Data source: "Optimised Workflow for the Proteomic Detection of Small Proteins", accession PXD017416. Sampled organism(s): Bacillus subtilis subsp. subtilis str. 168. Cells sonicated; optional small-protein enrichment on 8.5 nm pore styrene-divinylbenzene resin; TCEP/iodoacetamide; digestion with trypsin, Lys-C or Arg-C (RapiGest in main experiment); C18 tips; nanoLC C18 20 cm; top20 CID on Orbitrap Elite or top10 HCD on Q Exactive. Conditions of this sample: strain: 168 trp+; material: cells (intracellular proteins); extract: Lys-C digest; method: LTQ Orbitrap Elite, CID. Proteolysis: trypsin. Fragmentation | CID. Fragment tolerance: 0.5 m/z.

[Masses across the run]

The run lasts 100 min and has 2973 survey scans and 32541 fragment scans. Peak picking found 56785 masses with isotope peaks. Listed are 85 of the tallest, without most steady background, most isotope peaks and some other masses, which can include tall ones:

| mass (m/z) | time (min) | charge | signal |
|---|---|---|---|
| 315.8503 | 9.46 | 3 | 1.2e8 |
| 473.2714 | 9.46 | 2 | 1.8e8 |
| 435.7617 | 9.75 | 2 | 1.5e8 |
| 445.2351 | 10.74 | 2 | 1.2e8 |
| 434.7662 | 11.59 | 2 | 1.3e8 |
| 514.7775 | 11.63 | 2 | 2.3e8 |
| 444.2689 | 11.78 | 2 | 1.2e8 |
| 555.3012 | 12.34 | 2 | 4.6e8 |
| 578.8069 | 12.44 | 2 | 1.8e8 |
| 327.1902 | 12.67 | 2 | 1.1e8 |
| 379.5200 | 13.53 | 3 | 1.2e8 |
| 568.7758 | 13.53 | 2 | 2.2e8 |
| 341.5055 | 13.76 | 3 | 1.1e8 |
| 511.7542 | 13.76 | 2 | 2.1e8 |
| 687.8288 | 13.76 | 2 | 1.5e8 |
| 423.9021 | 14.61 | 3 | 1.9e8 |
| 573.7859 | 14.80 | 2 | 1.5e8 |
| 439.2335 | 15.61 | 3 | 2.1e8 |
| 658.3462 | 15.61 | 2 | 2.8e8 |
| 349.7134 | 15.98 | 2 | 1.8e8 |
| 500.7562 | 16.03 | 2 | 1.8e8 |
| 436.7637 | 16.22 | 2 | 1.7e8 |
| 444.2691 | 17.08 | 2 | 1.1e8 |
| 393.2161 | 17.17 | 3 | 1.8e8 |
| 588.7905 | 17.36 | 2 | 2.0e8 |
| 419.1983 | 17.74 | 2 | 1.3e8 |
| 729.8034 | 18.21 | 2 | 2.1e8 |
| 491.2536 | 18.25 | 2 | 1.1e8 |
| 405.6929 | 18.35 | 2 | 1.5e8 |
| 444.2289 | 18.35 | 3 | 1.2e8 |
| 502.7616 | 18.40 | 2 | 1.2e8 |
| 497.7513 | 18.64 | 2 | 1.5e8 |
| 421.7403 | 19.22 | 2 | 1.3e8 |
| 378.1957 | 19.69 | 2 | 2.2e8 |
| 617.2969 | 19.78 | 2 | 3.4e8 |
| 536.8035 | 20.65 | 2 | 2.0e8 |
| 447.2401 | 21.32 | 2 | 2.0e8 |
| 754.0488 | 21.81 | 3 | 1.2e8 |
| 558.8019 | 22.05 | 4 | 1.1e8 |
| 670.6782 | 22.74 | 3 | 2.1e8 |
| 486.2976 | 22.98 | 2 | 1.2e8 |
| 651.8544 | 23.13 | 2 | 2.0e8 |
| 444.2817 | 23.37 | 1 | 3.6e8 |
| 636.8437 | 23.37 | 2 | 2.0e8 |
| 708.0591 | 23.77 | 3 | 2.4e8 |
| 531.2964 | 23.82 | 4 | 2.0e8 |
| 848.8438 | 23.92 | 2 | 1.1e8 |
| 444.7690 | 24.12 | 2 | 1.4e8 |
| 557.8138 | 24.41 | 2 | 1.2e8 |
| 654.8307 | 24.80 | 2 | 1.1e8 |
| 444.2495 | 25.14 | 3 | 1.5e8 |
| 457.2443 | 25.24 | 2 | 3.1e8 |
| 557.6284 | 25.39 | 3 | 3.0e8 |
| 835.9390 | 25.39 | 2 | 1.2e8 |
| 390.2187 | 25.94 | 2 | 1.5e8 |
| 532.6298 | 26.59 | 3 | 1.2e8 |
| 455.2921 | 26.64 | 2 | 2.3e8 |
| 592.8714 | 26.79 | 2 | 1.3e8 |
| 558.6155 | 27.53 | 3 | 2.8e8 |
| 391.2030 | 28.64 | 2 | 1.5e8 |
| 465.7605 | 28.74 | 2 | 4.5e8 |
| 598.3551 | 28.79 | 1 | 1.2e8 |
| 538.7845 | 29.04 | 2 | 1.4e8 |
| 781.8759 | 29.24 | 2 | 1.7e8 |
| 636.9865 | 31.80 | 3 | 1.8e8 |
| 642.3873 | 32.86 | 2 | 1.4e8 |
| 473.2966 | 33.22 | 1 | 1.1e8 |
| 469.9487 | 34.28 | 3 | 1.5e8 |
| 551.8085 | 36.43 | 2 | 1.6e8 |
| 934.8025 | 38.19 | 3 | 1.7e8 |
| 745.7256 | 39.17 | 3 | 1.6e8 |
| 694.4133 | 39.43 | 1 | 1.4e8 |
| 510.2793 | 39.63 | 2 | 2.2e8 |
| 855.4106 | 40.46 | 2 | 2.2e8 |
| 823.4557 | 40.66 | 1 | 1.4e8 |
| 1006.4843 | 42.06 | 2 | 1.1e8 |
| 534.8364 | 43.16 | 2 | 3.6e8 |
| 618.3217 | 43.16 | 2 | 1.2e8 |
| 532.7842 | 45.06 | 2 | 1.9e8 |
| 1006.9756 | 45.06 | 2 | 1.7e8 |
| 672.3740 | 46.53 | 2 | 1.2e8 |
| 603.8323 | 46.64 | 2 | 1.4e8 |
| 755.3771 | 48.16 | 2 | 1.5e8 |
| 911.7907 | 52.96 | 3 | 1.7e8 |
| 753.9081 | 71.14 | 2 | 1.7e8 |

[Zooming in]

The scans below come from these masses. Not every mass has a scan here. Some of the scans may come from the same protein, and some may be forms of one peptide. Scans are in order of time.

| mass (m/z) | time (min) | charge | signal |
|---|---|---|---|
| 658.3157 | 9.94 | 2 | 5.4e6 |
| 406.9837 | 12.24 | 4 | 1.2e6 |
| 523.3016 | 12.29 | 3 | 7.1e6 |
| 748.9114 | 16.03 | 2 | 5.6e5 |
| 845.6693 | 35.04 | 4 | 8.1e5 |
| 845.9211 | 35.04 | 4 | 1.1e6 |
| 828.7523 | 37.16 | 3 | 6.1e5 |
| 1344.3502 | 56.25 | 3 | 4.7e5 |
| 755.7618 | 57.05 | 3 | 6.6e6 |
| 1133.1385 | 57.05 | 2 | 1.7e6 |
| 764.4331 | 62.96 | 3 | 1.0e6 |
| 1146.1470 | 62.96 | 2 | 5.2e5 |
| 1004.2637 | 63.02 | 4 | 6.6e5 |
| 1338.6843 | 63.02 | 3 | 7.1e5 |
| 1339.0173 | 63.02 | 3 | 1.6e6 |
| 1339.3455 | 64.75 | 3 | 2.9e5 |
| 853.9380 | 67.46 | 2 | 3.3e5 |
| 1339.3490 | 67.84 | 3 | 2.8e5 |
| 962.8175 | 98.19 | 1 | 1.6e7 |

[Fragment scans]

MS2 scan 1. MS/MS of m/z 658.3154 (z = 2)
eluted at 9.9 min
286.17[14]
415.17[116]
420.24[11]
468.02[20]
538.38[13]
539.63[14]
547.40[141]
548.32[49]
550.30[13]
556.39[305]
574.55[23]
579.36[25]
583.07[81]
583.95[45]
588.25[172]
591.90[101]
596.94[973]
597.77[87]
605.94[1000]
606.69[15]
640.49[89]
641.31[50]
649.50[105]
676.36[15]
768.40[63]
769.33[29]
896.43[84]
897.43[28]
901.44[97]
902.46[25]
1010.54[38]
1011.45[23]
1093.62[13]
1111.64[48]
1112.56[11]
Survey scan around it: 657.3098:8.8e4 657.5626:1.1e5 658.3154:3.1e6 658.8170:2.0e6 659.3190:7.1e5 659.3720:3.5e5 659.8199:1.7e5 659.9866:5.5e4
Suggested sequence: REEPQQQNTVS (prob. 99%)
Source protein: Cell division protein FtsZ (ftsZ, P17865)
Peak annotations:
286.17[14] = b2
415.17[116] = b3
420.24[11] = y4
468.02[20] = unassigned
538.38[13] = unassigned
539.63[14] = unassigned
547.40[141] = b9-H2O++
548.32[49] = unassigned
550.30[13] = unassigned
556.39[305] = b9++
574.55[23] = unassigned
579.36[25] = unassigned
583.07[81] = unassigned
583.95[45] = unassigned
588.25[172] = unassigned
591.90[101] = unassigned
596.94[973] = b10-H2O++
597.77[87] = unassigned
605.94[1000] = b10++
606.69[15] = unassigned
640.49[89] = b5
641.31[50] = b5 13C
649.50[105] = precursor-H2O++
676.36[15] = unassigned
768.40[63] = b6
769.33[29] = b6 13C
896.43[84] = b7
897.43[28] = b7 13C
901.44[97] = y8
902.46[25] = y8 13C
1010.54[38] = b8
1011.45[23] = b8 13C
1093.62[13] = b9-H2O
1111.64[48] = b9
1112.56[11] = b9 13C

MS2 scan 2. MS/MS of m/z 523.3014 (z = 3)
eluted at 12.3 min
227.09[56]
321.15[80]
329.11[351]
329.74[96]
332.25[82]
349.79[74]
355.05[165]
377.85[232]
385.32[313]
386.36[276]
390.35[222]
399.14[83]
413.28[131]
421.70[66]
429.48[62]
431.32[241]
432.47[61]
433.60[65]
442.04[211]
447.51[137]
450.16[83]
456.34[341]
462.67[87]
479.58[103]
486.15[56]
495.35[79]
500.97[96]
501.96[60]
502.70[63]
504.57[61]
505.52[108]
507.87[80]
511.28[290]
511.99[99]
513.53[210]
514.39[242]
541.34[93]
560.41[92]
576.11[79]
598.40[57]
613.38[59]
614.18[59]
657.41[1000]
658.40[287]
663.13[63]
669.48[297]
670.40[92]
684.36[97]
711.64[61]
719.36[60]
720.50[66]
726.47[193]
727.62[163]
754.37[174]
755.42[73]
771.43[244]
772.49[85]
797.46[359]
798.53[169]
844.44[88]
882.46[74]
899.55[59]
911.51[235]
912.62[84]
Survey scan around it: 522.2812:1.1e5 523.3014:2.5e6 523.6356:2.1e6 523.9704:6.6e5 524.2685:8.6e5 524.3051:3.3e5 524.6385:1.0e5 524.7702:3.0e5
Suggested sequence: LTRGLGAGANPEVGKK (prob. 99%)
Source protein: Cell division protein FtsZ (ftsZ, P17865)
Peak annotations:
227.09[56] = unassigned
321.15[80] = unassigned
329.11[351] = y6++
329.74[96] = unassigned
332.25[82] = y3
349.79[74] = unassigned
355.05[165] = unassigned
377.85[232] = unassigned
385.32[313] = unassigned
386.36[276] = unassigned
390.35[222] = b9-H2O++
399.14[83] = unassigned
413.28[131] = unassigned
421.70[66] = y8++
429.48[62] = unassigned
431.32[241] = y4
432.47[61] = y4 13C
433.60[65] = unassigned
442.04[211] = unassigned
447.51[137] = unassigned
450.16[83] = y9++
456.34[341] = b10++
462.67[87] = unassigned
479.58[103] = unassigned
486.15[56] = unassigned
495.35[79] = unassigned
500.97[96] = unassigned
501.96[60] = unassigned
502.70[63] = unassigned
504.57[61] = unassigned
505.52[108] = unassigned
507.87[80] = unassigned
511.28[290] = unassigned
511.99[99] = unassigned
513.53[210] = unassigned
514.39[242] = y11++
541.34[93] = b5
560.41[92] = y5 or b12-H2O++
576.11[79] = unassigned
598.40[57] = b6
613.38[59] = unassigned
614.18[59] = unassigned
657.41[1000] = y6
658.40[287] = y6 13C
663.13[63] = unassigned
669.48[297] = b7
670.40[92] = b7 13C
684.36[97] = unassigned
711.64[61] = b15++
719.36[60] = unassigned
720.50[66] = unassigned
726.47[193] = b8
727.62[163] = unassigned
754.37[174] = y7-NH3
755.42[73] = y7-NH3 13C
771.43[244] = y7
772.49[85] = y7 13C
797.46[359] = b9
798.53[169] = b9 13C
844.44[88] = unassigned
882.46[74] = y9-NH3
899.55[59] = y9
911.51[235] = b10
912.62[84] = b10 13C

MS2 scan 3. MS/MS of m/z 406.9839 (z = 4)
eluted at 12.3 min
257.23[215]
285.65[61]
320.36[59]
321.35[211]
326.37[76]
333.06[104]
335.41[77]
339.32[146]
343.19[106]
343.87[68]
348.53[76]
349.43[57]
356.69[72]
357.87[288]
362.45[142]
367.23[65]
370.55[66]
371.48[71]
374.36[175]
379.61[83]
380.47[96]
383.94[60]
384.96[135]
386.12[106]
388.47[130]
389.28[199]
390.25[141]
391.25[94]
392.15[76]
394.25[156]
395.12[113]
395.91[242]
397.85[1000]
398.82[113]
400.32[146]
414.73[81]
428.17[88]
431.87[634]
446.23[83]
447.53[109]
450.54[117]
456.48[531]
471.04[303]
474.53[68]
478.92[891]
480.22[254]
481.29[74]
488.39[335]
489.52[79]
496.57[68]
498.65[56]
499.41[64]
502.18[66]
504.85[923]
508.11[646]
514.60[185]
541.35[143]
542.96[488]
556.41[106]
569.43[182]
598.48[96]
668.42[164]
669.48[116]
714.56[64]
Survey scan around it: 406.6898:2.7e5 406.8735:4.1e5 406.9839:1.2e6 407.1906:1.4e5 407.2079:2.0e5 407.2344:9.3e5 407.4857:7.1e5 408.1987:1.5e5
Compared with scan 2, this peptide measures about 57.02 Da heavier. The peaks in common include that scan's b5, b6 and b10++. Moved by the same mass, divided by the ion's charge: scan 2's y3 to 389.28, y4 to 488.39, y6 to 714.56, y8++ to 450.54, y9++ to 478.92.
Suggested sequence: LTRGLGAGANPEVGK[Carbamidomethyl]K (prob. 65%); other (prob. 35%)
Source protein: Cell division protein FtsZ (ftsZ, P17865), if the peptide is right
Peak annotations:
257.23[215] = unassigned
285.65[61] = unassigned
320.36[59] = unassigned
321.35[211] = unassigned
326.37[76] = unassigned
333.06[104] = unassigned
335.41[77] = unassigned
339.32[146] = unassigned
343.19[106] = a3 or y10+++
343.87[68] = unassigned
348.53[76] = unassigned
349.43[57] = unassigned
356.69[72] = unassigned
357.87[288] = unassigned
362.45[142] = unassigned
367.23[65] = unassigned
370.55[66] = unassigned
371.48[71] = unassigned
374.36[175] = unassigned
379.61[83] = unassigned
380.47[96] = unassigned
383.94[60] = unassigned
384.96[135] = unassigned
386.12[106] = unassigned
388.47[130] = unassigned
389.28[199] = y3
390.25[141] = unassigned
391.25[94] = unassigned
392.15[76] = unassigned
394.25[156] = unassigned
395.12[113] = unassigned
395.91[242] = unassigned
397.85[1000] = unassigned
398.82[113] = unassigned
400.32[146] = unassigned
414.73[81] = unassigned
428.17[88] = b4
431.87[634] = unassigned
446.23[83] = unassigned
447.53[109] = unassigned
450.54[117] = y8++
456.48[531] = b10++
471.04[303] = y14+++
474.53[68] = unassigned
478.92[891] = y9++
480.22[254] = unassigned
481.29[74] = unassigned
488.39[335] = y4
489.52[79] = y4 13C
496.57[68] = unassigned
498.65[56] = unassigned
499.41[64] = unassigned
502.18[66] = unassigned
504.85[923] = b11++ or y15+++
508.11[646] = unassigned
514.60[185] = y10++
541.35[143] = b5
542.96[488] = y11++
556.41[106] = unassigned
569.43[182] = b12++
598.48[96] = b6
668.42[164] = unassigned
669.48[116] = unassigned
714.56[64] = y6

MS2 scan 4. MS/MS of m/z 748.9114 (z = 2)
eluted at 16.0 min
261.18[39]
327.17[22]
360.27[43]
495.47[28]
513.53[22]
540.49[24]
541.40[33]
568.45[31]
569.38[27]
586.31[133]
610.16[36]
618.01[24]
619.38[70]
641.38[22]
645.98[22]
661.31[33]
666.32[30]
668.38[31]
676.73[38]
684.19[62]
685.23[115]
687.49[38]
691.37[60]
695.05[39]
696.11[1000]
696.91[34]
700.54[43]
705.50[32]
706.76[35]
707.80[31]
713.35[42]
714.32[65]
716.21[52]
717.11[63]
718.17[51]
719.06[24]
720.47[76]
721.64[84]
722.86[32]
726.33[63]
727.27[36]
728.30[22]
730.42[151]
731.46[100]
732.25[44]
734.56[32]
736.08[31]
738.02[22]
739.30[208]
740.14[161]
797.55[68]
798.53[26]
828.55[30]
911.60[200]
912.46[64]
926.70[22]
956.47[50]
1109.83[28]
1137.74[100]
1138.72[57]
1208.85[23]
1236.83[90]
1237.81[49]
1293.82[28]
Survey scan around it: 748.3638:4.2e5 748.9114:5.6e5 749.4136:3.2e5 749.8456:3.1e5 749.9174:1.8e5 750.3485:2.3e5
Suggested sequence: not identified

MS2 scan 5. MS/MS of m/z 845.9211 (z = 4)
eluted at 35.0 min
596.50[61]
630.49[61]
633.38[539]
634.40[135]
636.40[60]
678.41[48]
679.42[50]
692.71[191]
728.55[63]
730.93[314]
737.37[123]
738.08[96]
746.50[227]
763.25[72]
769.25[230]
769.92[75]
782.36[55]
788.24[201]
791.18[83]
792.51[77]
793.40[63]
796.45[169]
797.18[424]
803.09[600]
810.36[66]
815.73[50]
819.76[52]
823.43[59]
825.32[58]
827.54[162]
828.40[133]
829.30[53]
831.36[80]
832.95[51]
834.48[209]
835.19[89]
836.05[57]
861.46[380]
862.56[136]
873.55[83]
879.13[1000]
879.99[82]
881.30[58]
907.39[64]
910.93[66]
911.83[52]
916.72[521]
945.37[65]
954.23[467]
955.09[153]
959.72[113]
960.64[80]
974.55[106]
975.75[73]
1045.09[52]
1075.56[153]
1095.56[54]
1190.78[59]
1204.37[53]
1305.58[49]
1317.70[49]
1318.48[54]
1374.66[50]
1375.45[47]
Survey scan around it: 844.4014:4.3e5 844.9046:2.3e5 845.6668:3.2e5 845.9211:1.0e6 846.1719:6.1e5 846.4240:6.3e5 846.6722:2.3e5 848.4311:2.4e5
Suggested sequence: REEPQQQNTVSRHTSQPADDTLDIPTFLR selected as M+1 (prob. 60%); REEPQQ[Deamidated]QNTVSRHTSQPADDTLDIPTFLR (prob. 10%); REEPQ[Deamidated]QQNTVSRHTSQPADDTLDIPTFLR (prob. 10%); other (prob. 20%)
Source protein: Cell division protein FtsZ (ftsZ, P17865), if the peptide is right
Peak annotations (best match):
596.50[61] = unassigned
630.49[61] = unassigned
633.38[539] = y5
634.40[135] = y5 13C
636.40[60] = unassigned
678.41[48] = unassigned
679.42[50] = unassigned
692.71[191] = b18+++
728.55[63] = unassigned
730.93[314] = b19+++
737.37[123] = y13++
738.08[96] = unassigned
746.50[227] = y6
763.25[72] = unassigned
769.25[230] = b20+++
769.92[75] = unassigned
782.36[55] = unassigned
788.24[201] = unassigned
791.18[83] = unassigned
792.51[77] = unassigned
793.40[63] = unassigned
796.45[169] = unassigned
797.18[424] = unassigned
803.09[600] = b21+++
810.36[66] = unassigned
815.73[50] = unassigned
819.76[52] = unassigned
823.43[59] = unassigned
825.32[58] = unassigned
827.54[162] = unassigned
828.40[133] = unassigned
829.30[53] = unassigned
831.36[80] = unassigned
832.95[51] = unassigned
834.48[209] = unassigned
835.19[89] = unassigned
836.05[57] = unassigned
861.46[380] = y7
862.56[136] = y7 13C
873.55[83] = unassigned
879.13[1000] = b23+++
879.99[82] = unassigned
881.30[58] = unassigned
907.39[64] = unassigned
910.93[66] = unassigned
911.83[52] = unassigned
916.72[521] = b24+++
945.37[65] = unassigned
954.23[467] = b16++
955.09[153] = unassigned
959.72[113] = unassigned
960.64[80] = unassigned
974.55[106] = y8
975.75[73] = unassigned
1045.09[52] = unassigned
1075.56[153] = y9
1095.56[54] = b19++
1190.78[59] = unassigned
1204.37[53] = unassigned
1305.58[49] = y11
1317.70[49] = b23++
1318.48[54] = unassigned
1374.66[50] = unassigned
1375.45[47] = unassigned

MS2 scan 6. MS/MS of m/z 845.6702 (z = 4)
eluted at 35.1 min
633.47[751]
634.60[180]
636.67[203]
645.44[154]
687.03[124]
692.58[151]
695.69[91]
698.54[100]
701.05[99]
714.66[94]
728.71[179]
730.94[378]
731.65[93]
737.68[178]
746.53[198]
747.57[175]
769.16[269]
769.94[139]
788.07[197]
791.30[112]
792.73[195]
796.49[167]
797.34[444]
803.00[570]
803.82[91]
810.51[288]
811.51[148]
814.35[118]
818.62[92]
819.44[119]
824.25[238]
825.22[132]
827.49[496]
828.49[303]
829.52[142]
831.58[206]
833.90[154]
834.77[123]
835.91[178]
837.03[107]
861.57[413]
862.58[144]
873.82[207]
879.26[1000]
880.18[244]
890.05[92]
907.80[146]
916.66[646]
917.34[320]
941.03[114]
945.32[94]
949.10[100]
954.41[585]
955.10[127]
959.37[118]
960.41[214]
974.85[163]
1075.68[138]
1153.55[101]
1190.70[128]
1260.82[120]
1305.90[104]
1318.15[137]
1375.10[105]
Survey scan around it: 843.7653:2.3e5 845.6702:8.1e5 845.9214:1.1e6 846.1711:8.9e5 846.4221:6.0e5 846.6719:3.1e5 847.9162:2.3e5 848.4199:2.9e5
Suggested sequence: REEPQQQNTVSRHTSQPADDTLDIPTFLR (prob. 90%)
Source protein: Cell division protein FtsZ (ftsZ, P17865)
Peak annotations:
633.47[751] = y5
634.60[180] = y5 13C
636.67[203] = unassigned
645.44[154] = unassigned
687.03[124] = unassigned
692.58[151] = unassigned
695.69[91] = unassigned
698.54[100] = unassigned
701.05[99] = unassigned
714.66[94] = unassigned
728.71[179] = unassigned
730.94[378] = b19+++
731.65[93] = unassigned
737.68[178] = y13++
746.53[198] = y6
747.57[175] = unassigned
769.16[269] = unassigned
769.94[139] = unassigned
788.07[197] = unassigned
791.30[112] = unassigned
792.73[195] = unassigned
796.49[167] = unassigned
797.34[444] = unassigned
803.00[570] = b21+++
803.82[91] = unassigned
810.51[288] = unassigned
811.51[148] = unassigned
814.35[118] = unassigned
818.62[92] = unassigned
819.44[119] = unassigned
824.25[238] = unassigned
825.22[132] = unassigned
827.49[496] = unassigned
828.49[303] = unassigned
829.52[142] = unassigned
831.58[206] = unassigned
833.90[154] = unassigned
834.77[123] = unassigned
835.91[178] = unassigned
837.03[107] = unassigned
861.57[413] = y7
862.58[144] = y7 13C
873.82[207] = unassigned
879.26[1000] = unassigned
880.18[244] = unassigned
890.05[92] = b15++
907.80[146] = unassigned
916.66[646] = b24+++
917.34[320] = unassigned
941.03[114] = unassigned
945.32[94] = unassigned
949.10[100] = unassigned
954.41[585] = b16++
955.10[127] = unassigned
959.37[118] = unassigned
960.41[214] = unassigned
974.85[163] = unassigned
1075.68[138] = y9
1153.55[101] = unassigned
1190.70[128] = y10
1260.82[120] = unassigned
1305.90[104] = y11
1318.15[137] = unassigned
1375.10[105] = unassigned

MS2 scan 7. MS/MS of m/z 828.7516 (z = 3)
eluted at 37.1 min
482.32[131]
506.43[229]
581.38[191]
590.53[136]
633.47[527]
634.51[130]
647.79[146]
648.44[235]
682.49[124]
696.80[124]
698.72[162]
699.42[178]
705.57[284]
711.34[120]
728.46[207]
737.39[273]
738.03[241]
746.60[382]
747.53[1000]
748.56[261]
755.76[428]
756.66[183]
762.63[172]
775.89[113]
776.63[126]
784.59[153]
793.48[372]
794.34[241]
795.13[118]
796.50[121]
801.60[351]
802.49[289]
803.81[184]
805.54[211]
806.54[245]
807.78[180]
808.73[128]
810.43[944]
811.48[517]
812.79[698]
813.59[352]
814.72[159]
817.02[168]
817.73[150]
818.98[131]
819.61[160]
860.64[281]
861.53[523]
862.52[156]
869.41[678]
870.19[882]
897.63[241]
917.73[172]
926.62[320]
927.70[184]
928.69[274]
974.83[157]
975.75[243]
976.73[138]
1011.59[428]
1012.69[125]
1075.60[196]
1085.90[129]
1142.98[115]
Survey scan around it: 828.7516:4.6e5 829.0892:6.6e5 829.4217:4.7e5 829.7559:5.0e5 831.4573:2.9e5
Against scan 6, the neutral mass is about 895.42 Da lighter. Shared peaks include scan 6's y5, y6, y7, y9 and y13++. Shifted by that mass, divided by the ion's charge: that scan's b16++ to 506.43 (b9++ here).
Suggested sequence: NTVSRHTSQPADDTLDIPTFLR (prob. 99%)
Source protein: Cell division protein FtsZ (ftsZ, P17865)
Peak annotations:
482.32[131] = unassigned
506.43[229] = b9++
581.38[191] = unassigned
590.53[136] = b11++
633.47[527] = y5
634.51[130] = y5 13C
647.79[146] = b12++
648.44[235] = unassigned
682.49[124] = unassigned
696.80[124] = unassigned
698.72[162] = unassigned
699.42[178] = unassigned
705.57[284] = b13++
711.34[120] = unassigned
728.46[207] = unassigned
737.39[273] = y13++
738.03[241] = unassigned
746.60[382] = y6
747.53[1000] = unassigned
748.56[261] = unassigned
755.76[428] = b14++
756.66[183] = unassigned
762.63[172] = unassigned
775.89[113] = unassigned
776.63[126] = unassigned
784.59[153] = unassigned
793.48[372] = unassigned
794.34[241] = unassigned
795.13[118] = unassigned
796.50[121] = b7
801.60[351] = y14++
802.49[289] = unassigned
803.81[184] = unassigned
805.54[211] = unassigned
806.54[245] = unassigned
807.78[180] = unassigned
808.73[128] = unassigned
810.43[944] = unassigned
811.48[517] = unassigned
812.79[698] = b15++
813.59[352] = unassigned
814.72[159] = unassigned
817.02[168] = unassigned
817.73[150] = unassigned
818.98[131] = unassigned
819.61[160] = unassigned
860.64[281] = unassigned
861.53[523] = y7
862.52[156] = y7 13C
869.41[678] = unassigned
870.19[882] = b16++
897.63[241] = unassigned
917.73[172] = unassigned
926.62[320] = b17++
927.70[184] = unassigned
928.69[274] = unassigned
974.83[157] = y8 or b18++
975.75[243] = unassigned
976.73[138] = unassigned
1011.59[428] = b9
1012.69[125] = b9 13C
1075.60[196] = y9
1085.90[129] = y19++
1142.98[115] = unassigned

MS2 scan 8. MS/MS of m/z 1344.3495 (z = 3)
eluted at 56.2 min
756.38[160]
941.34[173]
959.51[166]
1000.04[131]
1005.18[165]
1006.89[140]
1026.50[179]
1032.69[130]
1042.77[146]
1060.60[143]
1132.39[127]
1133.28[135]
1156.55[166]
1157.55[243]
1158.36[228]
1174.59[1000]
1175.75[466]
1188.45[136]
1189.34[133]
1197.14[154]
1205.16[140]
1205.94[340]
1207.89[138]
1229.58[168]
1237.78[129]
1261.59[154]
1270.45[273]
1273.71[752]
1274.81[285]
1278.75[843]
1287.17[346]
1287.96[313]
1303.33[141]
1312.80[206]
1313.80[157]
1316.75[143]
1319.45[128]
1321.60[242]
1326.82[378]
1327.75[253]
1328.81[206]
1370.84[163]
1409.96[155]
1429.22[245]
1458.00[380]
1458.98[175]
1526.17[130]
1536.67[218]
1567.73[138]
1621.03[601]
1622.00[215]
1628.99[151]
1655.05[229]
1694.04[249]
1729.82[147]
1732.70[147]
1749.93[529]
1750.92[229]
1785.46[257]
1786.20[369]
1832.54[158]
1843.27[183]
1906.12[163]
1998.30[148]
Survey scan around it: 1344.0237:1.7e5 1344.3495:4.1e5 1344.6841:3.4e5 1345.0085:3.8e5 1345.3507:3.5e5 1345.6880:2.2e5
Suggested sequence: VIGVGGGGNNAVNRM[Oxidation]IENEVQGVEYIAVNTDAQALNLSK selected as M+1 (prob. 65%); VIGVGGGGN[Deamidated]NAVNRM[Oxidation]IENEVQGVEYIAVNTDAQALNLSK (prob. 5%); VIGVGGGGNN[Deamidated]AVNRM[Oxidation]IENEVQGVEYIAVNTDAQALNLSK (prob. 5%); other (prob. 25%)
Source protein: Cell division protein FtsZ (ftsZ, P17865), if the peptide is right
Peak annotations (best match):
756.38[160] = unassigned
941.34[173] = unassigned
959.51[166] = y9
1000.04[131] = unassigned
1005.18[165] = unassigned
1006.89[140] = unassigned
1026.50[179] = unassigned
1032.69[130] = unassigned
1042.77[146] = unassigned
1060.60[143] = y10
1132.39[127] = unassigned
1133.28[135] = unassigned
1156.55[166] = unassigned
1157.55[243] = unassigned
1158.36[228] = unassigned
1174.59[1000] = y11
1175.75[466] = y11 13C
1188.45[136] = unassigned
1189.34[133] = unassigned
1197.14[154] = unassigned
1205.16[140] = unassigned
1205.94[340] = b24++
1207.89[138] = unassigned
1229.58[168] = unassigned
1237.78[129] = a14
1261.59[154] = unassigned
1270.45[273] = unassigned
1273.71[752] = y12
1274.81[285] = y12 13C
1278.75[843] = unassigned
1287.17[346] = b25++
1287.96[313] = unassigned
1303.33[141] = unassigned
1312.80[206] = unassigned
1313.80[157] = unassigned
1316.75[143] = unassigned
1319.45[128] = unassigned
1321.60[242] = unassigned
1326.82[378] = y13-H2O
1327.75[253] = y13-H2O 13C
1328.81[206] = unassigned
1370.84[163] = unassigned
1409.96[155] = unassigned
1429.22[245] = unassigned
1458.00[380] = y14
1458.98[175] = y14 13C
1526.17[130] = unassigned
1536.67[218] = b30++
1567.73[138] = y28++
1621.03[601] = y15
1622.00[215] = y15 13C
1628.99[151] = unassigned
1655.05[229] = b17
1694.04[249] = unassigned
1729.82[147] = unassigned
1732.70[147] = unassigned
1749.93[529] = y16
1750.92[229] = unassigned
1785.46[257] = b35++
1786.20[369] = unassigned
1832.54[158] = unassigned
1843.27[183] = unassigned
1906.12[163] = y18
1998.30[148] = unassigned

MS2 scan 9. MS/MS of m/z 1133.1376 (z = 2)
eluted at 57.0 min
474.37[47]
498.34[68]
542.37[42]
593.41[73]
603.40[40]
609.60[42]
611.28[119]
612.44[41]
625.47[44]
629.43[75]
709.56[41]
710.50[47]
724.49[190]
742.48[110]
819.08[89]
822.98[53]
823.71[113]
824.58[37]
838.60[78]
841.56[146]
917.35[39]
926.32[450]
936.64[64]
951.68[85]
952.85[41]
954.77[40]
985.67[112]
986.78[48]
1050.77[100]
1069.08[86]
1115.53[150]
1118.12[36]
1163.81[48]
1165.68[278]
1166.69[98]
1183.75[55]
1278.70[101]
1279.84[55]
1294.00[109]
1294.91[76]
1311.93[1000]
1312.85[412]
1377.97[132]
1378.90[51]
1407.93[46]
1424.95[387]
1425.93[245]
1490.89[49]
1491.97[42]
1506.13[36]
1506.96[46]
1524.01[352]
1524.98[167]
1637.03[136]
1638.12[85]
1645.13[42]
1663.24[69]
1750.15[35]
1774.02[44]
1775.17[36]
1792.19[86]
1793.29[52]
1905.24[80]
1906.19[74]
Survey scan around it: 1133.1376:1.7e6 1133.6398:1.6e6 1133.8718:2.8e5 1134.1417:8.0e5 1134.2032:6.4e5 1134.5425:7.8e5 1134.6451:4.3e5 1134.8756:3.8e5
Suggested sequence: EAVDTLIVIPNDRILEIVDK (prob. 99%)
Source protein: Cell division protein FtsZ (ftsZ, P17865)
Peak annotations:
474.37[47] = y4
498.34[68] = b5-H2O
542.37[42] = unassigned
593.41[73] = unassigned
603.40[40] = y5
609.60[42] = unassigned
611.28[119] = b6-H2O
612.44[41] = b6-H2O 13C
625.47[44] = unassigned
629.43[75] = b6
709.56[41] = unassigned
710.50[47] = unassigned
724.49[190] = b7-H2O
742.48[110] = b7
819.08[89] = y14++
822.98[53] = unassigned
823.71[113] = unassigned
824.58[37] = unassigned
838.60[78] = unassigned
841.56[146] = b8
917.35[39] = unassigned
926.32[450] = y16++
936.64[64] = b9-H2O
951.68[85] = unassigned
952.85[41] = unassigned
954.77[40] = b9
985.67[112] = y8
986.78[48] = y8 13C
1050.77[100] = unassigned
1069.08[86] = y19++
1115.53[150] = unassigned
1118.12[36] = unassigned
1163.81[48] = unassigned
1165.68[278] = b11
1166.69[98] = b11 13C
1183.75[55] = unassigned
1278.70[101] = unassigned
1279.84[55] = unassigned
1294.00[109] = unassigned
1294.91[76] = unassigned
1311.93[1000] = y11
1312.85[412] = y11 13C
1377.97[132] = unassigned
1378.90[51] = unassigned
1407.93[46] = y12-NH3
1424.95[387] = y12
1425.93[245] = y12 13C
1490.89[49] = unassigned
1491.97[42] = unassigned
1506.13[36] = unassigned
1506.96[46] = y13-NH3
1524.01[352] = y13
1524.98[167] = y13 13C
1637.03[136] = y14
1638.12[85] = y14 13C
1645.13[42] = b15-H2O
1663.24[69] = unassigned
1750.15[35] = y15
1774.02[44] = b16-H2O
1775.17[36] = unassigned
1792.19[86] = b16
1793.29[52] = b16 13C
1905.24[80] = b17
1906.19[74] = b17 13C

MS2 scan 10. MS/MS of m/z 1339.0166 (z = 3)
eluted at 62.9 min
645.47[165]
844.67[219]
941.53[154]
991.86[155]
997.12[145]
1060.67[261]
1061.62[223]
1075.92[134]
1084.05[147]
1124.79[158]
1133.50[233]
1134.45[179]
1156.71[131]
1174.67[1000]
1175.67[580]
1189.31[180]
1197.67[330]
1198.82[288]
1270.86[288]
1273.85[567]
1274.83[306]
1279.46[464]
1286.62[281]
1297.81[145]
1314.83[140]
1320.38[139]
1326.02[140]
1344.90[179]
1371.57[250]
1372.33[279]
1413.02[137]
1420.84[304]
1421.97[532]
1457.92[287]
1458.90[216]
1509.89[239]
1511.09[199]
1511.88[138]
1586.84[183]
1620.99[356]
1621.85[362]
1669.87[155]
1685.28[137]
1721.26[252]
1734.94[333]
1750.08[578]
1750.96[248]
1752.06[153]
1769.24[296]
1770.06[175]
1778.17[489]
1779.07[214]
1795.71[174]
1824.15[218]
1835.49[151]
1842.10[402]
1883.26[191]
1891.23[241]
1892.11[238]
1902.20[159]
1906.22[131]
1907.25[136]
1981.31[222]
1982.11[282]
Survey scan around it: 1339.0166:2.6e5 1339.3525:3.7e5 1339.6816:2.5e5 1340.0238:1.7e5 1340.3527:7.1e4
Suggested sequence: VIGVGGGGNNAVNRMIENEVQ[Deamidated]GVEYIAVNTDAQALNLSK (prob. 35%); VIGVGGGGNNAVNRMIEN[Deamidated]EVQGVEYIAVNTDAQALNLSK (prob. 20%); VIGVGGGGN[Deamidated]NAVNRMIENEVQGVEYIAVNTDAQALNLSK (prob. 10%); VIGVGGGGNN[Deamidated]AVNRMIENEVQGVEYIAVNTDAQALNLSK (prob. 10%); other (prob. 25%)
The fragments leave the site open.
Source protein: Cell division protein FtsZ (ftsZ, P17865), if the peptide is right
Peak annotations (best match):
645.47[165] = y6
844.67[219] = y8
941.53[154] = b19++ or y9-H2O
991.86[155] = unassigned
997.12[145] = unassigned
1060.67[261] = y10
1061.62[223] = y10 13C
1075.92[134] = unassigned
1084.05[147] = b22++
1124.79[158] = b23-H2O++
1133.50[233] = unassigned
1134.45[179] = unassigned
1156.71[131] = y11-H2O
1174.67[1000] = y11
1175.67[580] = y11 13C
1189.31[180] = y22++ or b24-H2O++
1197.67[330] = y34+++
1198.82[288] = unassigned
1270.86[288] = b25-H2O++
1273.85[567] = y12
1274.83[306] = y12 13C
1279.46[464] = b25++
1286.62[281] = unassigned
1297.81[145] = unassigned
1314.83[140] = unassigned
1320.38[139] = unassigned
1326.02[140] = unassigned
1344.90[179] = y13
1371.57[250] = unassigned
1372.33[279] = unassigned
1413.02[137] = unassigned
1420.84[304] = unassigned
1421.97[532] = unassigned
1457.92[287] = y14
1458.90[216] = y14 13C
1509.89[239] = b16
1511.09[199] = unassigned
1511.88[138] = unassigned
1586.84[183] = unassigned
1620.99[356] = y15
1621.85[362] = unassigned
1669.87[155] = unassigned
1685.28[137] = unassigned
1721.26[252] = unassigned
1734.94[333] = b18-H2O
1750.08[578] = y16
1750.96[248] = y16 13C
1752.06[153] = unassigned
1769.24[296] = unassigned
1770.06[175] = unassigned
1778.17[489] = b35++
1779.07[214] = unassigned
1795.71[174] = y34++
1824.15[218] = y35++
1835.49[151] = unassigned
1842.10[402] = unassigned
1883.26[191] = unassigned
1891.23[241] = unassigned
1892.11[238] = unassigned
1902.20[159] = y37++
1906.22[131] = y18
1907.25[136] = y18 13C
1981.31[222] = unassigned
1982.11[282] = unassigned

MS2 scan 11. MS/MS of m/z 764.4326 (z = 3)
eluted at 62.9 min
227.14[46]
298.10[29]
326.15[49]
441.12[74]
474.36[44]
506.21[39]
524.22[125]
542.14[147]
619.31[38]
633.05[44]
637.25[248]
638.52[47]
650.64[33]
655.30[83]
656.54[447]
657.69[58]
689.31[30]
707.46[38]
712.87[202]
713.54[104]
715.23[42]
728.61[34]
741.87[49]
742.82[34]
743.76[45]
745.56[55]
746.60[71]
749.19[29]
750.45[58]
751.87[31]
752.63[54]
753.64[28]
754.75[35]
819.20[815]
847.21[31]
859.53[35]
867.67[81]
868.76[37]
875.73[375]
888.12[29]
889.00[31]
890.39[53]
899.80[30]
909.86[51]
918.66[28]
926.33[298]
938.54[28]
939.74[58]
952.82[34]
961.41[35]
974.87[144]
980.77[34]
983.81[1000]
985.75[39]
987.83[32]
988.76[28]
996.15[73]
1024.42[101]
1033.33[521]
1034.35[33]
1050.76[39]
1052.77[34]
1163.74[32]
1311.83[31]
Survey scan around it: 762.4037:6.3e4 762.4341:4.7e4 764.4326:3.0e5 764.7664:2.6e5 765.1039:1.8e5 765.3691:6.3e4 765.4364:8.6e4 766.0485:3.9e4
Suggested sequence: [Delta:H(2)C(2)]-EAVDTLIVIPNDRILEIVDK (prob. 40%); other (prob. 60%)
Source protein: Cell division protein FtsZ (ftsZ, P17865), if the peptide is right
Peak annotations:
227.14[46] = b2
298.10[29] = a3
326.15[49] = b3
441.12[74] = b4
474.36[44] = y4
506.21[39] = unassigned
524.22[125] = b5-H2O
542.14[147] = b5
619.31[38] = unassigned
633.05[44] = unassigned
637.25[248] = b6-H2O
638.52[47] = unassigned
650.64[33] = unassigned
655.30[83] = b6
656.54[447] = y11++
657.69[58] = unassigned
689.31[30] = unassigned
707.46[38] = unassigned
712.87[202] = y12++ or y19+++
713.54[104] = unassigned
715.23[42] = unassigned
728.61[34] = unassigned
741.87[49] = unassigned
742.82[34] = unassigned
743.76[45] = unassigned
745.56[55] = unassigned
746.60[71] = unassigned
749.19[29] = unassigned
750.45[58] = b7-H2O
751.87[31] = unassigned
752.63[54] = unassigned
753.64[28] = unassigned
754.75[35] = unassigned
819.20[815] = y14++
847.21[31] = unassigned
859.53[35] = unassigned
867.67[81] = b8
868.76[37] = b8 13C
875.73[375] = y15++
888.12[29] = unassigned
889.00[31] = unassigned
890.39[53] = unassigned
899.80[30] = unassigned
909.86[51] = unassigned
918.66[28] = unassigned
926.33[298] = y16++
938.54[28] = unassigned
939.74[58] = unassigned
952.82[34] = unassigned
961.41[35] = unassigned
974.87[144] = y17-H2O++ or y17-NH3++
980.77[34] = unassigned
983.81[1000] = y17++
985.75[39] = y8
987.83[32] = unassigned
988.76[28] = unassigned
996.15[73] = unassigned
1024.42[101] = y18-H2O++ or y18-NH3++
1033.33[521] = y18++
1034.35[33] = unassigned
1050.76[39] = unassigned
1052.77[34] = unassigned
1163.74[32] = unassigned
1311.83[31] = y11

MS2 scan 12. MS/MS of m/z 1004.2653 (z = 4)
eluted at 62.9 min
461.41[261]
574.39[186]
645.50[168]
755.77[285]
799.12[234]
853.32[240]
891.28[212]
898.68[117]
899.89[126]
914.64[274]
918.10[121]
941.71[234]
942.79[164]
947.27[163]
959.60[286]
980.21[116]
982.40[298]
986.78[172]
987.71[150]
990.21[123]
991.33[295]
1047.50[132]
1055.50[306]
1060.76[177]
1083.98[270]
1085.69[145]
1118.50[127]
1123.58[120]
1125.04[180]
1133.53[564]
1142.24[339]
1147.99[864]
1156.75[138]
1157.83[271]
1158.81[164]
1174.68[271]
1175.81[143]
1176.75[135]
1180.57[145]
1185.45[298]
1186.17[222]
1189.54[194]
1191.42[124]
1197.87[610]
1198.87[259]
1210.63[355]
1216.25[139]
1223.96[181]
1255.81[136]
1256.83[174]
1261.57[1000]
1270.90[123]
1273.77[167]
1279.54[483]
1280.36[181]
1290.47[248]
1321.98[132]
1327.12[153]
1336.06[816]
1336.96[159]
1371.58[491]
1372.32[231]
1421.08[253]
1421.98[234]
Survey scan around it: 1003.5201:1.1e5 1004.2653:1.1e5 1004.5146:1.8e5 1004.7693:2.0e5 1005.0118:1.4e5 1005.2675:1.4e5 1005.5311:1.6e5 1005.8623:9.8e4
Suggested sequence: VIGVGGGGNNAVNRMIENEVQGVEYIAVNTDAQALNLSK (prob. 90%)
Source protein: Cell division protein FtsZ (ftsZ, P17865)
Peak annotations:
461.41[261] = y4
574.39[186] = y5
645.50[168] = y6
755.77[285] = unassigned
799.12[234] = unassigned
853.32[240] = unassigned
891.28[212] = unassigned
898.68[117] = unassigned
899.89[126] = unassigned
914.64[274] = unassigned
918.10[121] = unassigned
941.71[234] = b19++
942.79[164] = unassigned
947.27[163] = unassigned
959.60[286] = y9
980.21[116] = unassigned
982.40[298] = unassigned
986.78[172] = unassigned
987.71[150] = unassigned
990.21[123] = unassigned
991.33[295] = b20++
1047.50[132] = unassigned
1055.50[306] = b21++
1060.76[177] = y10
1083.98[270] = b22++
1085.69[145] = unassigned
1118.50[127] = unassigned
1123.58[120] = unassigned
1125.04[180] = unassigned
1133.53[564] = b23++
1142.24[339] = unassigned
1147.99[864] = unassigned
1156.75[138] = y11-H2O
1157.83[271] = unassigned
1158.81[164] = unassigned
1174.68[271] = y11
1175.81[143] = y11 13C
1176.75[135] = unassigned
1180.57[145] = unassigned
1185.45[298] = unassigned
1186.17[222] = unassigned
1189.54[194] = unassigned
1191.42[124] = unassigned
1197.87[610] = b24++
1198.87[259] = unassigned
1210.63[355] = unassigned
1216.25[139] = y35+++
1223.96[181] = unassigned
1255.81[136] = y12-H2O
1256.83[174] = unassigned
1261.57[1000] = unassigned
1270.90[123] = unassigned
1273.77[167] = y12
1279.54[483] = b25++
1280.36[181] = unassigned
1290.47[248] = unassigned
1321.98[132] = unassigned
1327.12[153] = unassigned
1336.06[816] = b26++
1336.96[159] = unassigned
1371.58[491] = b27++
1372.32[231] = unassigned
1421.08[253] = b28++
1421.98[234] = unassigned

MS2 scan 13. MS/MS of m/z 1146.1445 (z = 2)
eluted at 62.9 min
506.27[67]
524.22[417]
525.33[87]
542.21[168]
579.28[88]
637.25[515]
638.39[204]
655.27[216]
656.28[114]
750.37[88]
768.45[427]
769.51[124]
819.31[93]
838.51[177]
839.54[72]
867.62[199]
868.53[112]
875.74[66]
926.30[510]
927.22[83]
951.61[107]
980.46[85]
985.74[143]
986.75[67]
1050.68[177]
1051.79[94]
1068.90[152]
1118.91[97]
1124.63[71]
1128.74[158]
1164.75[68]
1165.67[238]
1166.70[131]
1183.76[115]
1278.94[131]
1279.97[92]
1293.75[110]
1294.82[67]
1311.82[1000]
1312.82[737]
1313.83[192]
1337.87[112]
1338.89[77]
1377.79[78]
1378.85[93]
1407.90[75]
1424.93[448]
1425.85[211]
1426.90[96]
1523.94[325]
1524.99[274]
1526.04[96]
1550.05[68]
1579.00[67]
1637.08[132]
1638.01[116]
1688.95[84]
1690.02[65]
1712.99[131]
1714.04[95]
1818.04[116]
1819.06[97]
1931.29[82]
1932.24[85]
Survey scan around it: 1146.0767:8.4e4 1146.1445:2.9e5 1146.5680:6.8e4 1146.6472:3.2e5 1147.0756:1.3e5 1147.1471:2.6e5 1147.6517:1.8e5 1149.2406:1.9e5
Against scan 9, this peptide measures about 26.01 Da heavier. The peaks in common include scan 9's y8, y11, y12, y13, y14, y14++, y16++ and y19++. Shifted by that mass: that scan's b6 to 655.27, b7 to 768.45, b8 to 867.62, b9 to 980.46, b16 to 1818.04.
Suggested sequence: [Delta:H(2)C(2)]-EAVDTLIVIPNDRILEIVDK (prob. 90%)
Source protein: Cell division protein FtsZ (ftsZ, P17865)
Peak annotations:
506.27[67] = unassigned
524.22[417] = b5-H2O
525.33[87] = b5-H2O 13C
542.21[168] = b5
579.28[88] = unassigned
637.25[515] = b6-H2O
638.39[204] = b6-H2O 13C
655.27[216] = b6
656.28[114] = b6 13C
750.37[88] = b7-H2O
768.45[427] = b7
769.51[124] = b7 13C
819.31[93] = y14++
838.51[177] = unassigned
839.54[72] = unassigned
867.62[199] = b8
868.53[112] = b8 13C
875.74[66] = y15++
926.30[510] = y16++
927.22[83] = unassigned
951.61[107] = unassigned
980.46[85] = b9
985.74[143] = y8
986.75[67] = y8 13C
1050.68[177] = unassigned
1051.79[94] = unassigned
1068.90[152] = y19++
1118.91[97] = unassigned
1124.63[71] = unassigned
1128.74[158] = unassigned
1164.75[68] = unassigned
1165.67[238] = unassigned
1166.70[131] = unassigned
1183.76[115] = unassigned
1278.94[131] = unassigned
1279.97[92] = unassigned
1293.75[110] = y11-H2O
1294.82[67] = unassigned
1311.82[1000] = y11
1312.82[737] = y11 13C
1313.83[192] = unassigned
1337.87[112] = unassigned
1338.89[77] = unassigned
1377.79[78] = unassigned
1378.85[93] = unassigned
1407.90[75] = y12-NH3
1424.93[448] = y12
1425.85[211] = y12 13C
1426.90[96] = unassigned
1523.94[325] = y13
1524.99[274] = y13 13C
1526.04[96] = unassigned
1550.05[68] = unassigned
1579.00[67] = unassigned
1637.08[132] = y14
1638.01[116] = y14 13C
1688.95[84] = b15
1690.02[65] = b15 13C
1712.99[131] = unassigned
1714.04[95] = unassigned
1818.04[116] = b16
1819.06[97] = b16 13C
1931.29[82] = b17
1932.24[85] = b17 13C

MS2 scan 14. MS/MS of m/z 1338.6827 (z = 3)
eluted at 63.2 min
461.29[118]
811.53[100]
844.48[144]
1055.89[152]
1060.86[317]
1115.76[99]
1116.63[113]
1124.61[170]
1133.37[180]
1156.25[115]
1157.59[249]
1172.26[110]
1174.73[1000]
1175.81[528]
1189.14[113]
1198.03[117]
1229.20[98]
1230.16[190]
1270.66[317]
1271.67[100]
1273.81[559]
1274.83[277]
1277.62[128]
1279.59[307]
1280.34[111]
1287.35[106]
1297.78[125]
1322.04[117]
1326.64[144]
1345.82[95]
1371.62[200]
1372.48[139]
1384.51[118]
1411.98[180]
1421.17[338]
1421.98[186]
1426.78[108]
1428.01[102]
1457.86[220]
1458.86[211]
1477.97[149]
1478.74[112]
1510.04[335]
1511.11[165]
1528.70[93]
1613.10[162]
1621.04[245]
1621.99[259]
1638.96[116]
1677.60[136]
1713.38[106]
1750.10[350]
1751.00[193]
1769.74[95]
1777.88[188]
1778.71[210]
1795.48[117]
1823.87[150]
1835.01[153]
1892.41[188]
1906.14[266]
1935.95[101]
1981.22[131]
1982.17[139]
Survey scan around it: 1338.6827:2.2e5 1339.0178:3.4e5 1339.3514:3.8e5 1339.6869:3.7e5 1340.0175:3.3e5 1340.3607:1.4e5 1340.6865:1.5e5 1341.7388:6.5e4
Same neutral mass as scan 12, in a different charge state and at about the same time. Recurring here: that scan's b24++, b25++, b27++, b28++, y4, y10, y11 and y12.
Suggested sequence: VIGVGGGGNNAVNRMIENEVQGVEYIAVNTDAQALNLSK (prob. 90%)
Source protein: Cell division protein FtsZ (ftsZ, P17865)
Peak annotations:
461.29[118] = y4
811.53[100] = unassigned
844.48[144] = unassigned
1055.89[152] = unassigned
1060.86[317] = y10
1115.76[99] = unassigned
1116.63[113] = unassigned
1124.61[170] = unassigned
1133.37[180] = b23++
1156.25[115] = unassigned
1157.59[249] = unassigned
1172.26[110] = unassigned
1174.73[1000] = y11
1175.81[528] = y11 13C
1189.14[113] = unassigned
1198.03[117] = b24++
1229.20[98] = unassigned
1230.16[190] = unassigned
1270.66[317] = unassigned
1271.67[100] = unassigned
1273.81[559] = y12
1274.83[277] = y12 13C
1277.62[128] = unassigned
1279.59[307] = b25++
1280.34[111] = unassigned
1287.35[106] = unassigned
1297.78[125] = unassigned
1322.04[117] = unassigned
1326.64[144] = unassigned
1345.82[95] = unassigned
1371.62[200] = b27++
1372.48[139] = unassigned
1384.51[118] = unassigned
1411.98[180] = b28-H2O++
1421.17[338] = b28++
1421.98[186] = unassigned
1426.78[108] = unassigned
1428.01[102] = unassigned
1457.86[220] = y14
1458.86[211] = y14 13C
1477.97[149] = b29++
1478.74[112] = unassigned
1510.04[335] = b16
1511.11[165] = b16 13C
1528.70[93] = b30++
1613.10[162] = unassigned
1621.04[245] = y15
1621.99[259] = unassigned
1638.96[116] = b17
1677.60[136] = unassigned
1713.38[106] = unassigned
1750.10[350] = y16
1751.00[193] = y16 13C
1769.74[95] = unassigned
1777.88[188] = b35++
1778.71[210] = unassigned
1795.48[117] = unassigned
1823.87[150] = y35++
1835.01[153] = unassigned
1892.41[188] = unassigned
1906.14[266] = y18
1935.95[101] = unassigned
1981.22[131] = b20
1982.17[139] = b20 13C

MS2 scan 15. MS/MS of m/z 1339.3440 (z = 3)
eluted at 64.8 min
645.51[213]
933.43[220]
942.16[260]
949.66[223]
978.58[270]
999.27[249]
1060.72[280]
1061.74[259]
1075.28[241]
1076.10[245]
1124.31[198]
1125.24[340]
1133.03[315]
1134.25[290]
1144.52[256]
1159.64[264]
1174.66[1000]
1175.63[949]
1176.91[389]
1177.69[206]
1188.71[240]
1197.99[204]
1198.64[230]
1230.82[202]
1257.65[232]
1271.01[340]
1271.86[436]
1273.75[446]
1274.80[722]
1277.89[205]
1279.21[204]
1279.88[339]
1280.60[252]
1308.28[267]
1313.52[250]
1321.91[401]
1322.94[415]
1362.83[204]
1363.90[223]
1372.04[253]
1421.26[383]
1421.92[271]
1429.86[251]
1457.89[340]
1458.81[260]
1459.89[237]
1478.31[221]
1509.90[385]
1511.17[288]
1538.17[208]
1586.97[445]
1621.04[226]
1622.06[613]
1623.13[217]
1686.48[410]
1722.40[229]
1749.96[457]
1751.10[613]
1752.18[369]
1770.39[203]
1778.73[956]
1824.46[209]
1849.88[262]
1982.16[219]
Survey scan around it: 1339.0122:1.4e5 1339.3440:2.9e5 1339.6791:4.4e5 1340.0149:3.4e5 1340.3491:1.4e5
Suggested sequence: VIGVGGGGNNAVNRMIEN[Deamidated]EVQ[Deamidated]GVEYIAVNTDAQALNLSK (prob. 10%); VIGVGGGGNNAVNRMIEN[Deamidated]EVQGVEYIAVNTDAQ[Deamidated]ALNLSK (prob. 10%); VIGVGGGGNNAVNRMIEN[Deamidated]EVQGVEYIAVN[Deamidated]TDAQALNLSK (prob. 5%); VIGVGGGGNNAVN[Deamidated]R[Deamidated]MIENEVQGVEYIAVNTDAQALNLSK (prob. 5%); other (prob. 70%)
The fragments leave the site open.
Source protein: Cell division protein FtsZ (ftsZ, P17865), if the peptide is right
Peak annotations (best match):
645.51[213] = y6
933.43[220] = unassigned
942.16[260] = b19++
949.66[223] = unassigned
978.58[270] = b12-NH3
999.27[249] = unassigned
1060.72[280] = y10
1061.74[259] = unassigned
1075.28[241] = unassigned
1076.10[245] = unassigned
1124.31[198] = unassigned
1125.24[340] = b23-H2O++
1133.03[315] = unassigned
1134.25[290] = unassigned
1144.52[256] = unassigned
1159.64[264] = y32+++
1174.66[1000] = y11
1175.63[949] = unassigned
1176.91[389] = unassigned
1177.69[206] = unassigned
1188.71[240] = unassigned
1197.99[204] = y34+++
1198.64[230] = b24++
1230.82[202] = unassigned
1257.65[232] = unassigned
1271.01[340] = unassigned
1271.86[436] = unassigned
1273.75[446] = y12
1274.80[722] = unassigned
1277.89[205] = unassigned
1279.21[204] = unassigned
1279.88[339] = unassigned
1280.60[252] = b25++
1308.28[267] = unassigned
1313.52[250] = unassigned
1321.91[401] = unassigned
1322.94[415] = unassigned
1362.83[204] = unassigned
1363.90[223] = unassigned
1372.04[253] = unassigned
1421.26[383] = unassigned
1421.92[271] = b28++
1429.86[251] = unassigned
1457.89[340] = y14
1458.81[260] = y14 13C
1459.89[237] = unassigned
1478.31[221] = unassigned
1509.90[385] = b16
1511.17[288] = y27++
1538.17[208] = unassigned
1586.97[445] = b31++
1621.04[226] = y15
1622.06[613] = unassigned
1623.13[217] = unassigned
1686.48[410] = b33++
1722.40[229] = unassigned
1749.96[457] = y16
1751.10[613] = y16 13C
1752.18[369] = unassigned
1770.39[203] = unassigned
1778.73[956] = b35++
1824.46[209] = y35++
1849.88[262] = unassigned
1982.16[219] = b20

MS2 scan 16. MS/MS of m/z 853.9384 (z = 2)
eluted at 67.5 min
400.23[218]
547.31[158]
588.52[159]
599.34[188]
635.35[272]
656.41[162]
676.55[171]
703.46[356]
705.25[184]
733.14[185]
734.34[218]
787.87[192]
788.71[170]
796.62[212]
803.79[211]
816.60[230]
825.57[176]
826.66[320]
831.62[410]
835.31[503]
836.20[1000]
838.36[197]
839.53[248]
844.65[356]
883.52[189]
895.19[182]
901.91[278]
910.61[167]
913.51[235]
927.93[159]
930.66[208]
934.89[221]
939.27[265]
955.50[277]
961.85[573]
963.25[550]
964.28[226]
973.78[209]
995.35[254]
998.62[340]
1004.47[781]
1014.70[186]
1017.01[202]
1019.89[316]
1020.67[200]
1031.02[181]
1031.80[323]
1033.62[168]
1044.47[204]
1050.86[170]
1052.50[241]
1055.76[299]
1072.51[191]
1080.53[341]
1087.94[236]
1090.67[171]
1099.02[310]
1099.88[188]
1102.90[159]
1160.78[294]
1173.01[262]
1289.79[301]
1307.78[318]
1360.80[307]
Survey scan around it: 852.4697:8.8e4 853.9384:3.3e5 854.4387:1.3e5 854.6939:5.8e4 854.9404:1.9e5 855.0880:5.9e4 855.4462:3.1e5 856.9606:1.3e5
Suggested sequence: [Delta:H(2)C(2)]-MLEFETNIDGLASIK (prob. 85%); other (prob. 15%)
Source protein: Cell division protein FtsZ (ftsZ, P17865)
Peak annotations:
400.23[218] = b3
547.31[158] = b4
588.52[159] = y6
599.34[188] = unassigned
635.35[272] = unassigned
656.41[162] = unassigned
676.55[171] = b5
703.46[356] = y7
705.25[184] = unassigned
733.14[185] = unassigned
734.34[218] = unassigned
787.87[192] = unassigned
788.71[170] = unassigned
796.62[212] = unassigned
803.79[211] = unassigned
816.60[230] = y8
825.57[176] = unassigned
826.66[320] = unassigned
831.62[410] = unassigned
835.31[503] = unassigned
836.20[1000] = unassigned
838.36[197] = unassigned
839.53[248] = unassigned
844.65[356] = unassigned
883.52[189] = unassigned
895.19[182] = unassigned
901.91[278] = unassigned
910.61[167] = unassigned
913.51[235] = unassigned
927.93[159] = unassigned
930.66[208] = y9
934.89[221] = unassigned
939.27[265] = unassigned
955.50[277] = unassigned
961.85[573] = unassigned
963.25[550] = unassigned
964.28[226] = unassigned
973.78[209] = unassigned
995.35[254] = unassigned
998.62[340] = unassigned
1004.47[781] = b8
1014.70[186] = y10-NH3
1017.01[202] = unassigned
1019.89[316] = unassigned
1020.67[200] = unassigned
1031.02[181] = unassigned
1031.80[323] = y10
1033.62[168] = unassigned
1044.47[204] = unassigned
1050.86[170] = unassigned
1052.50[241] = unassigned
1055.76[299] = unassigned
1072.51[191] = unassigned
1080.53[341] = unassigned
1087.94[236] = unassigned
1090.67[171] = unassigned
1099.02[310] = unassigned
1099.88[188] = unassigned
1102.90[159] = unassigned
1160.78[294] = y11
1173.01[262] = unassigned
1289.79[301] = b11
1307.78[318] = y12
1360.80[307] = b12

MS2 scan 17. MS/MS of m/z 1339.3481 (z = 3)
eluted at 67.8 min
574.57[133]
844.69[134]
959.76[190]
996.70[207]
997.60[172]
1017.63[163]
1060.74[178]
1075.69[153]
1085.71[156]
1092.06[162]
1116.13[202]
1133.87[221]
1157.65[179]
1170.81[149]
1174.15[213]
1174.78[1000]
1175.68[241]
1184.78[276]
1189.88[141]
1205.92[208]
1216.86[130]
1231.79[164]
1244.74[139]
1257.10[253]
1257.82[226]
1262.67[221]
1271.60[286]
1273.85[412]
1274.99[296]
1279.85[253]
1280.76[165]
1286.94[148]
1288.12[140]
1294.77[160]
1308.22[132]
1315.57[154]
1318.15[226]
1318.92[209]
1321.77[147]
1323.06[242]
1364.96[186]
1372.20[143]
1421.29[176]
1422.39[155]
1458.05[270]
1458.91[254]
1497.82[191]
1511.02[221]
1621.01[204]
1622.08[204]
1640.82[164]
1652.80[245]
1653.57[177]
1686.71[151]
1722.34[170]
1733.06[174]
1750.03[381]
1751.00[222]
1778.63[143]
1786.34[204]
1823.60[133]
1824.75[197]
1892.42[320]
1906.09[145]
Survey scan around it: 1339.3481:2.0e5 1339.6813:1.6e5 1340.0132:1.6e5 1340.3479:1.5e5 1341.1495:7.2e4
Suggested sequence: VIGVGGGGNNAVN[Deamidated]RMIENEVQGVEYIAVNTDAQALNLSK selected as M+1 (prob. 30%); VIGVGGGGN[Deamidated]NAVNRMIENEVQGVEYIAVNTDAQALNLSK selected as M+1 (prob. 10%); VIGVGGGGN[Deamidated]NAVNR[Deamidated]MIENEVQGVEYIAVNTDAQALNLSK (prob. 10%); VIGVGGGGNN[Deamidated]AVNR[Deamidated]MIENEVQGVEYIAVNTDAQALNLSK (prob. 5%); other (prob. 45%)
Source protein: Cell division protein FtsZ (ftsZ, P17865), if the peptide is right
Peak annotations (best match):
574.57[133] = y5
844.69[134] = y8
959.76[190] = y9
996.70[207] = unassigned
997.60[172] = unassigned
1017.63[163] = y19++
1060.74[178] = y10
1075.69[153] = unassigned
1085.71[156] = unassigned
1092.06[162] = unassigned
1116.13[202] = unassigned
1133.87[221] = b23++
1157.65[179] = y11-NH3
1170.81[149] = unassigned
1174.15[213] = unassigned
1174.78[1000] = y11
1175.68[241] = y11 13C
1184.78[276] = unassigned
1189.88[141] = unassigned
1205.92[208] = unassigned
1216.86[130] = unassigned
1231.79[164] = unassigned
1244.74[139] = unassigned
1257.10[253] = unassigned
1257.82[226] = unassigned
1262.67[221] = unassigned
1271.60[286] = unassigned
1273.85[412] = y12
1274.99[296] = y12 13C
1279.85[253] = b25++
1280.76[165] = unassigned
1286.94[148] = unassigned
1288.12[140] = unassigned
1294.77[160] = unassigned
1308.22[132] = unassigned
1315.57[154] = unassigned
1318.15[226] = unassigned
1318.92[209] = unassigned
1321.77[147] = unassigned
1323.06[242] = unassigned
1364.96[186] = unassigned
1372.20[143] = unassigned
1421.29[176] = b28++
1422.39[155] = unassigned
1458.05[270] = y14
1458.91[254] = y14 13C
1497.82[191] = unassigned
1511.02[221] = b16 or y27++
1621.01[204] = y15
1622.08[204] = unassigned
1640.82[164] = unassigned
1652.80[245] = unassigned
1653.57[177] = unassigned
1686.71[151] = unassigned
1722.34[170] = unassigned
1733.06[174] = y16-NH3
1750.03[381] = y16
1751.00[222] = y16 13C
1778.63[143] = unassigned
1786.34[204] = unassigned
1823.60[133] = unassigned
1824.75[197] = unassigned
1892.42[320] = unassigned
1906.09[145] = y18

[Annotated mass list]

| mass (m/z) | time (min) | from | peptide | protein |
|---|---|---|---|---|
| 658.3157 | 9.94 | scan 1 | REEPQQQNTVS | ftsZ |
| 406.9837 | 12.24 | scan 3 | LTRGLGAGANPEVGK[Carbamidomethyl]K (uncertain) | ftsZ, if the peptide is right |
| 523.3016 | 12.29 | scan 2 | LTRGLGAGANPEVGKK | ftsZ |
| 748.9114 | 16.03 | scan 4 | unassigned | - |
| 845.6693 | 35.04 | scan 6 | REEPQQQNTVSRHTSQPADDTLDIPTFLR | ftsZ |
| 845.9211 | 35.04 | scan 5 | REEPQQQNTVSRHTSQPADDTLDIPTFLR selected as M+1 (uncertain) | ftsZ, if the peptide is right |
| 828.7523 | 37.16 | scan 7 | NTVSRHTSQPADDTLDIPTFLR | ftsZ |
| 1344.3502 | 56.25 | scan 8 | VIGVGGGGNNAVNRM[Oxidation]IENEVQGVEYIAVNTDAQALNLSK selected as M+1 (uncertain) | ftsZ, if the peptide is right |
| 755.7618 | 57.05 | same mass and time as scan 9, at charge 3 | EAVDTLIVIPNDRILEIVDK | ftsZ |
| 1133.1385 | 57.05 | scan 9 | EAVDTLIVIPNDRILEIVDK | ftsZ |
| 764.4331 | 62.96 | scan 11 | [Delta:H(2)C(2)]-EAVDTLIVIPNDRILEIVDK (only a guess) | ftsZ, if the peptide is right |
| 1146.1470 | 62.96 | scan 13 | [Delta:H(2)C(2)]-EAVDTLIVIPNDRILEIVDK | ftsZ |
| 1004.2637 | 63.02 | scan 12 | VIGVGGGGNNAVNRMIENEVQGVEYIAVNTDAQALNLSK | ftsZ |
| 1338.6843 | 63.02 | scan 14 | VIGVGGGGNNAVNRMIENEVQGVEYIAVNTDAQALNLSK | ftsZ |
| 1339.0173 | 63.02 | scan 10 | VIGVGGGGNNAVNRMIENEVQ[Deamidated]GVEYIAVNTDAQALNLSK (only a guess) | ftsZ, if the peptide is right |
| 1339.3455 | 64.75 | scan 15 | VIGVGGGGNNAVNRMIEN[Deamidated]EVQ[Deamidated]GVEYIAVNTDAQALNLSK (only a guess) | ftsZ, if the peptide is right |
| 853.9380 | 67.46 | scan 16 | [Delta:H(2)C(2)]-MLEFETNIDGLASIK | ftsZ |
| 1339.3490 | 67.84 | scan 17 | VIGVGGGGNNAVN[Deamidated]RMIENEVQGVEYIAVNTDAQALNLSK selected as M+1 (only a guess) | ftsZ, if the peptide is right |
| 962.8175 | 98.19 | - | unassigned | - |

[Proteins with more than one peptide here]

- Scans 1, 2, 6, 7, 9, 12, 13, 14 and 16: 7 peptides of Cell division protein FtsZ (ftsZ, P17865). These scans cover residues 1-54, 65-80, 156-175 and 348-376 of its 382 residues. Scans 3, 5, 8, 10, 11, 15 and 17 may belong here too.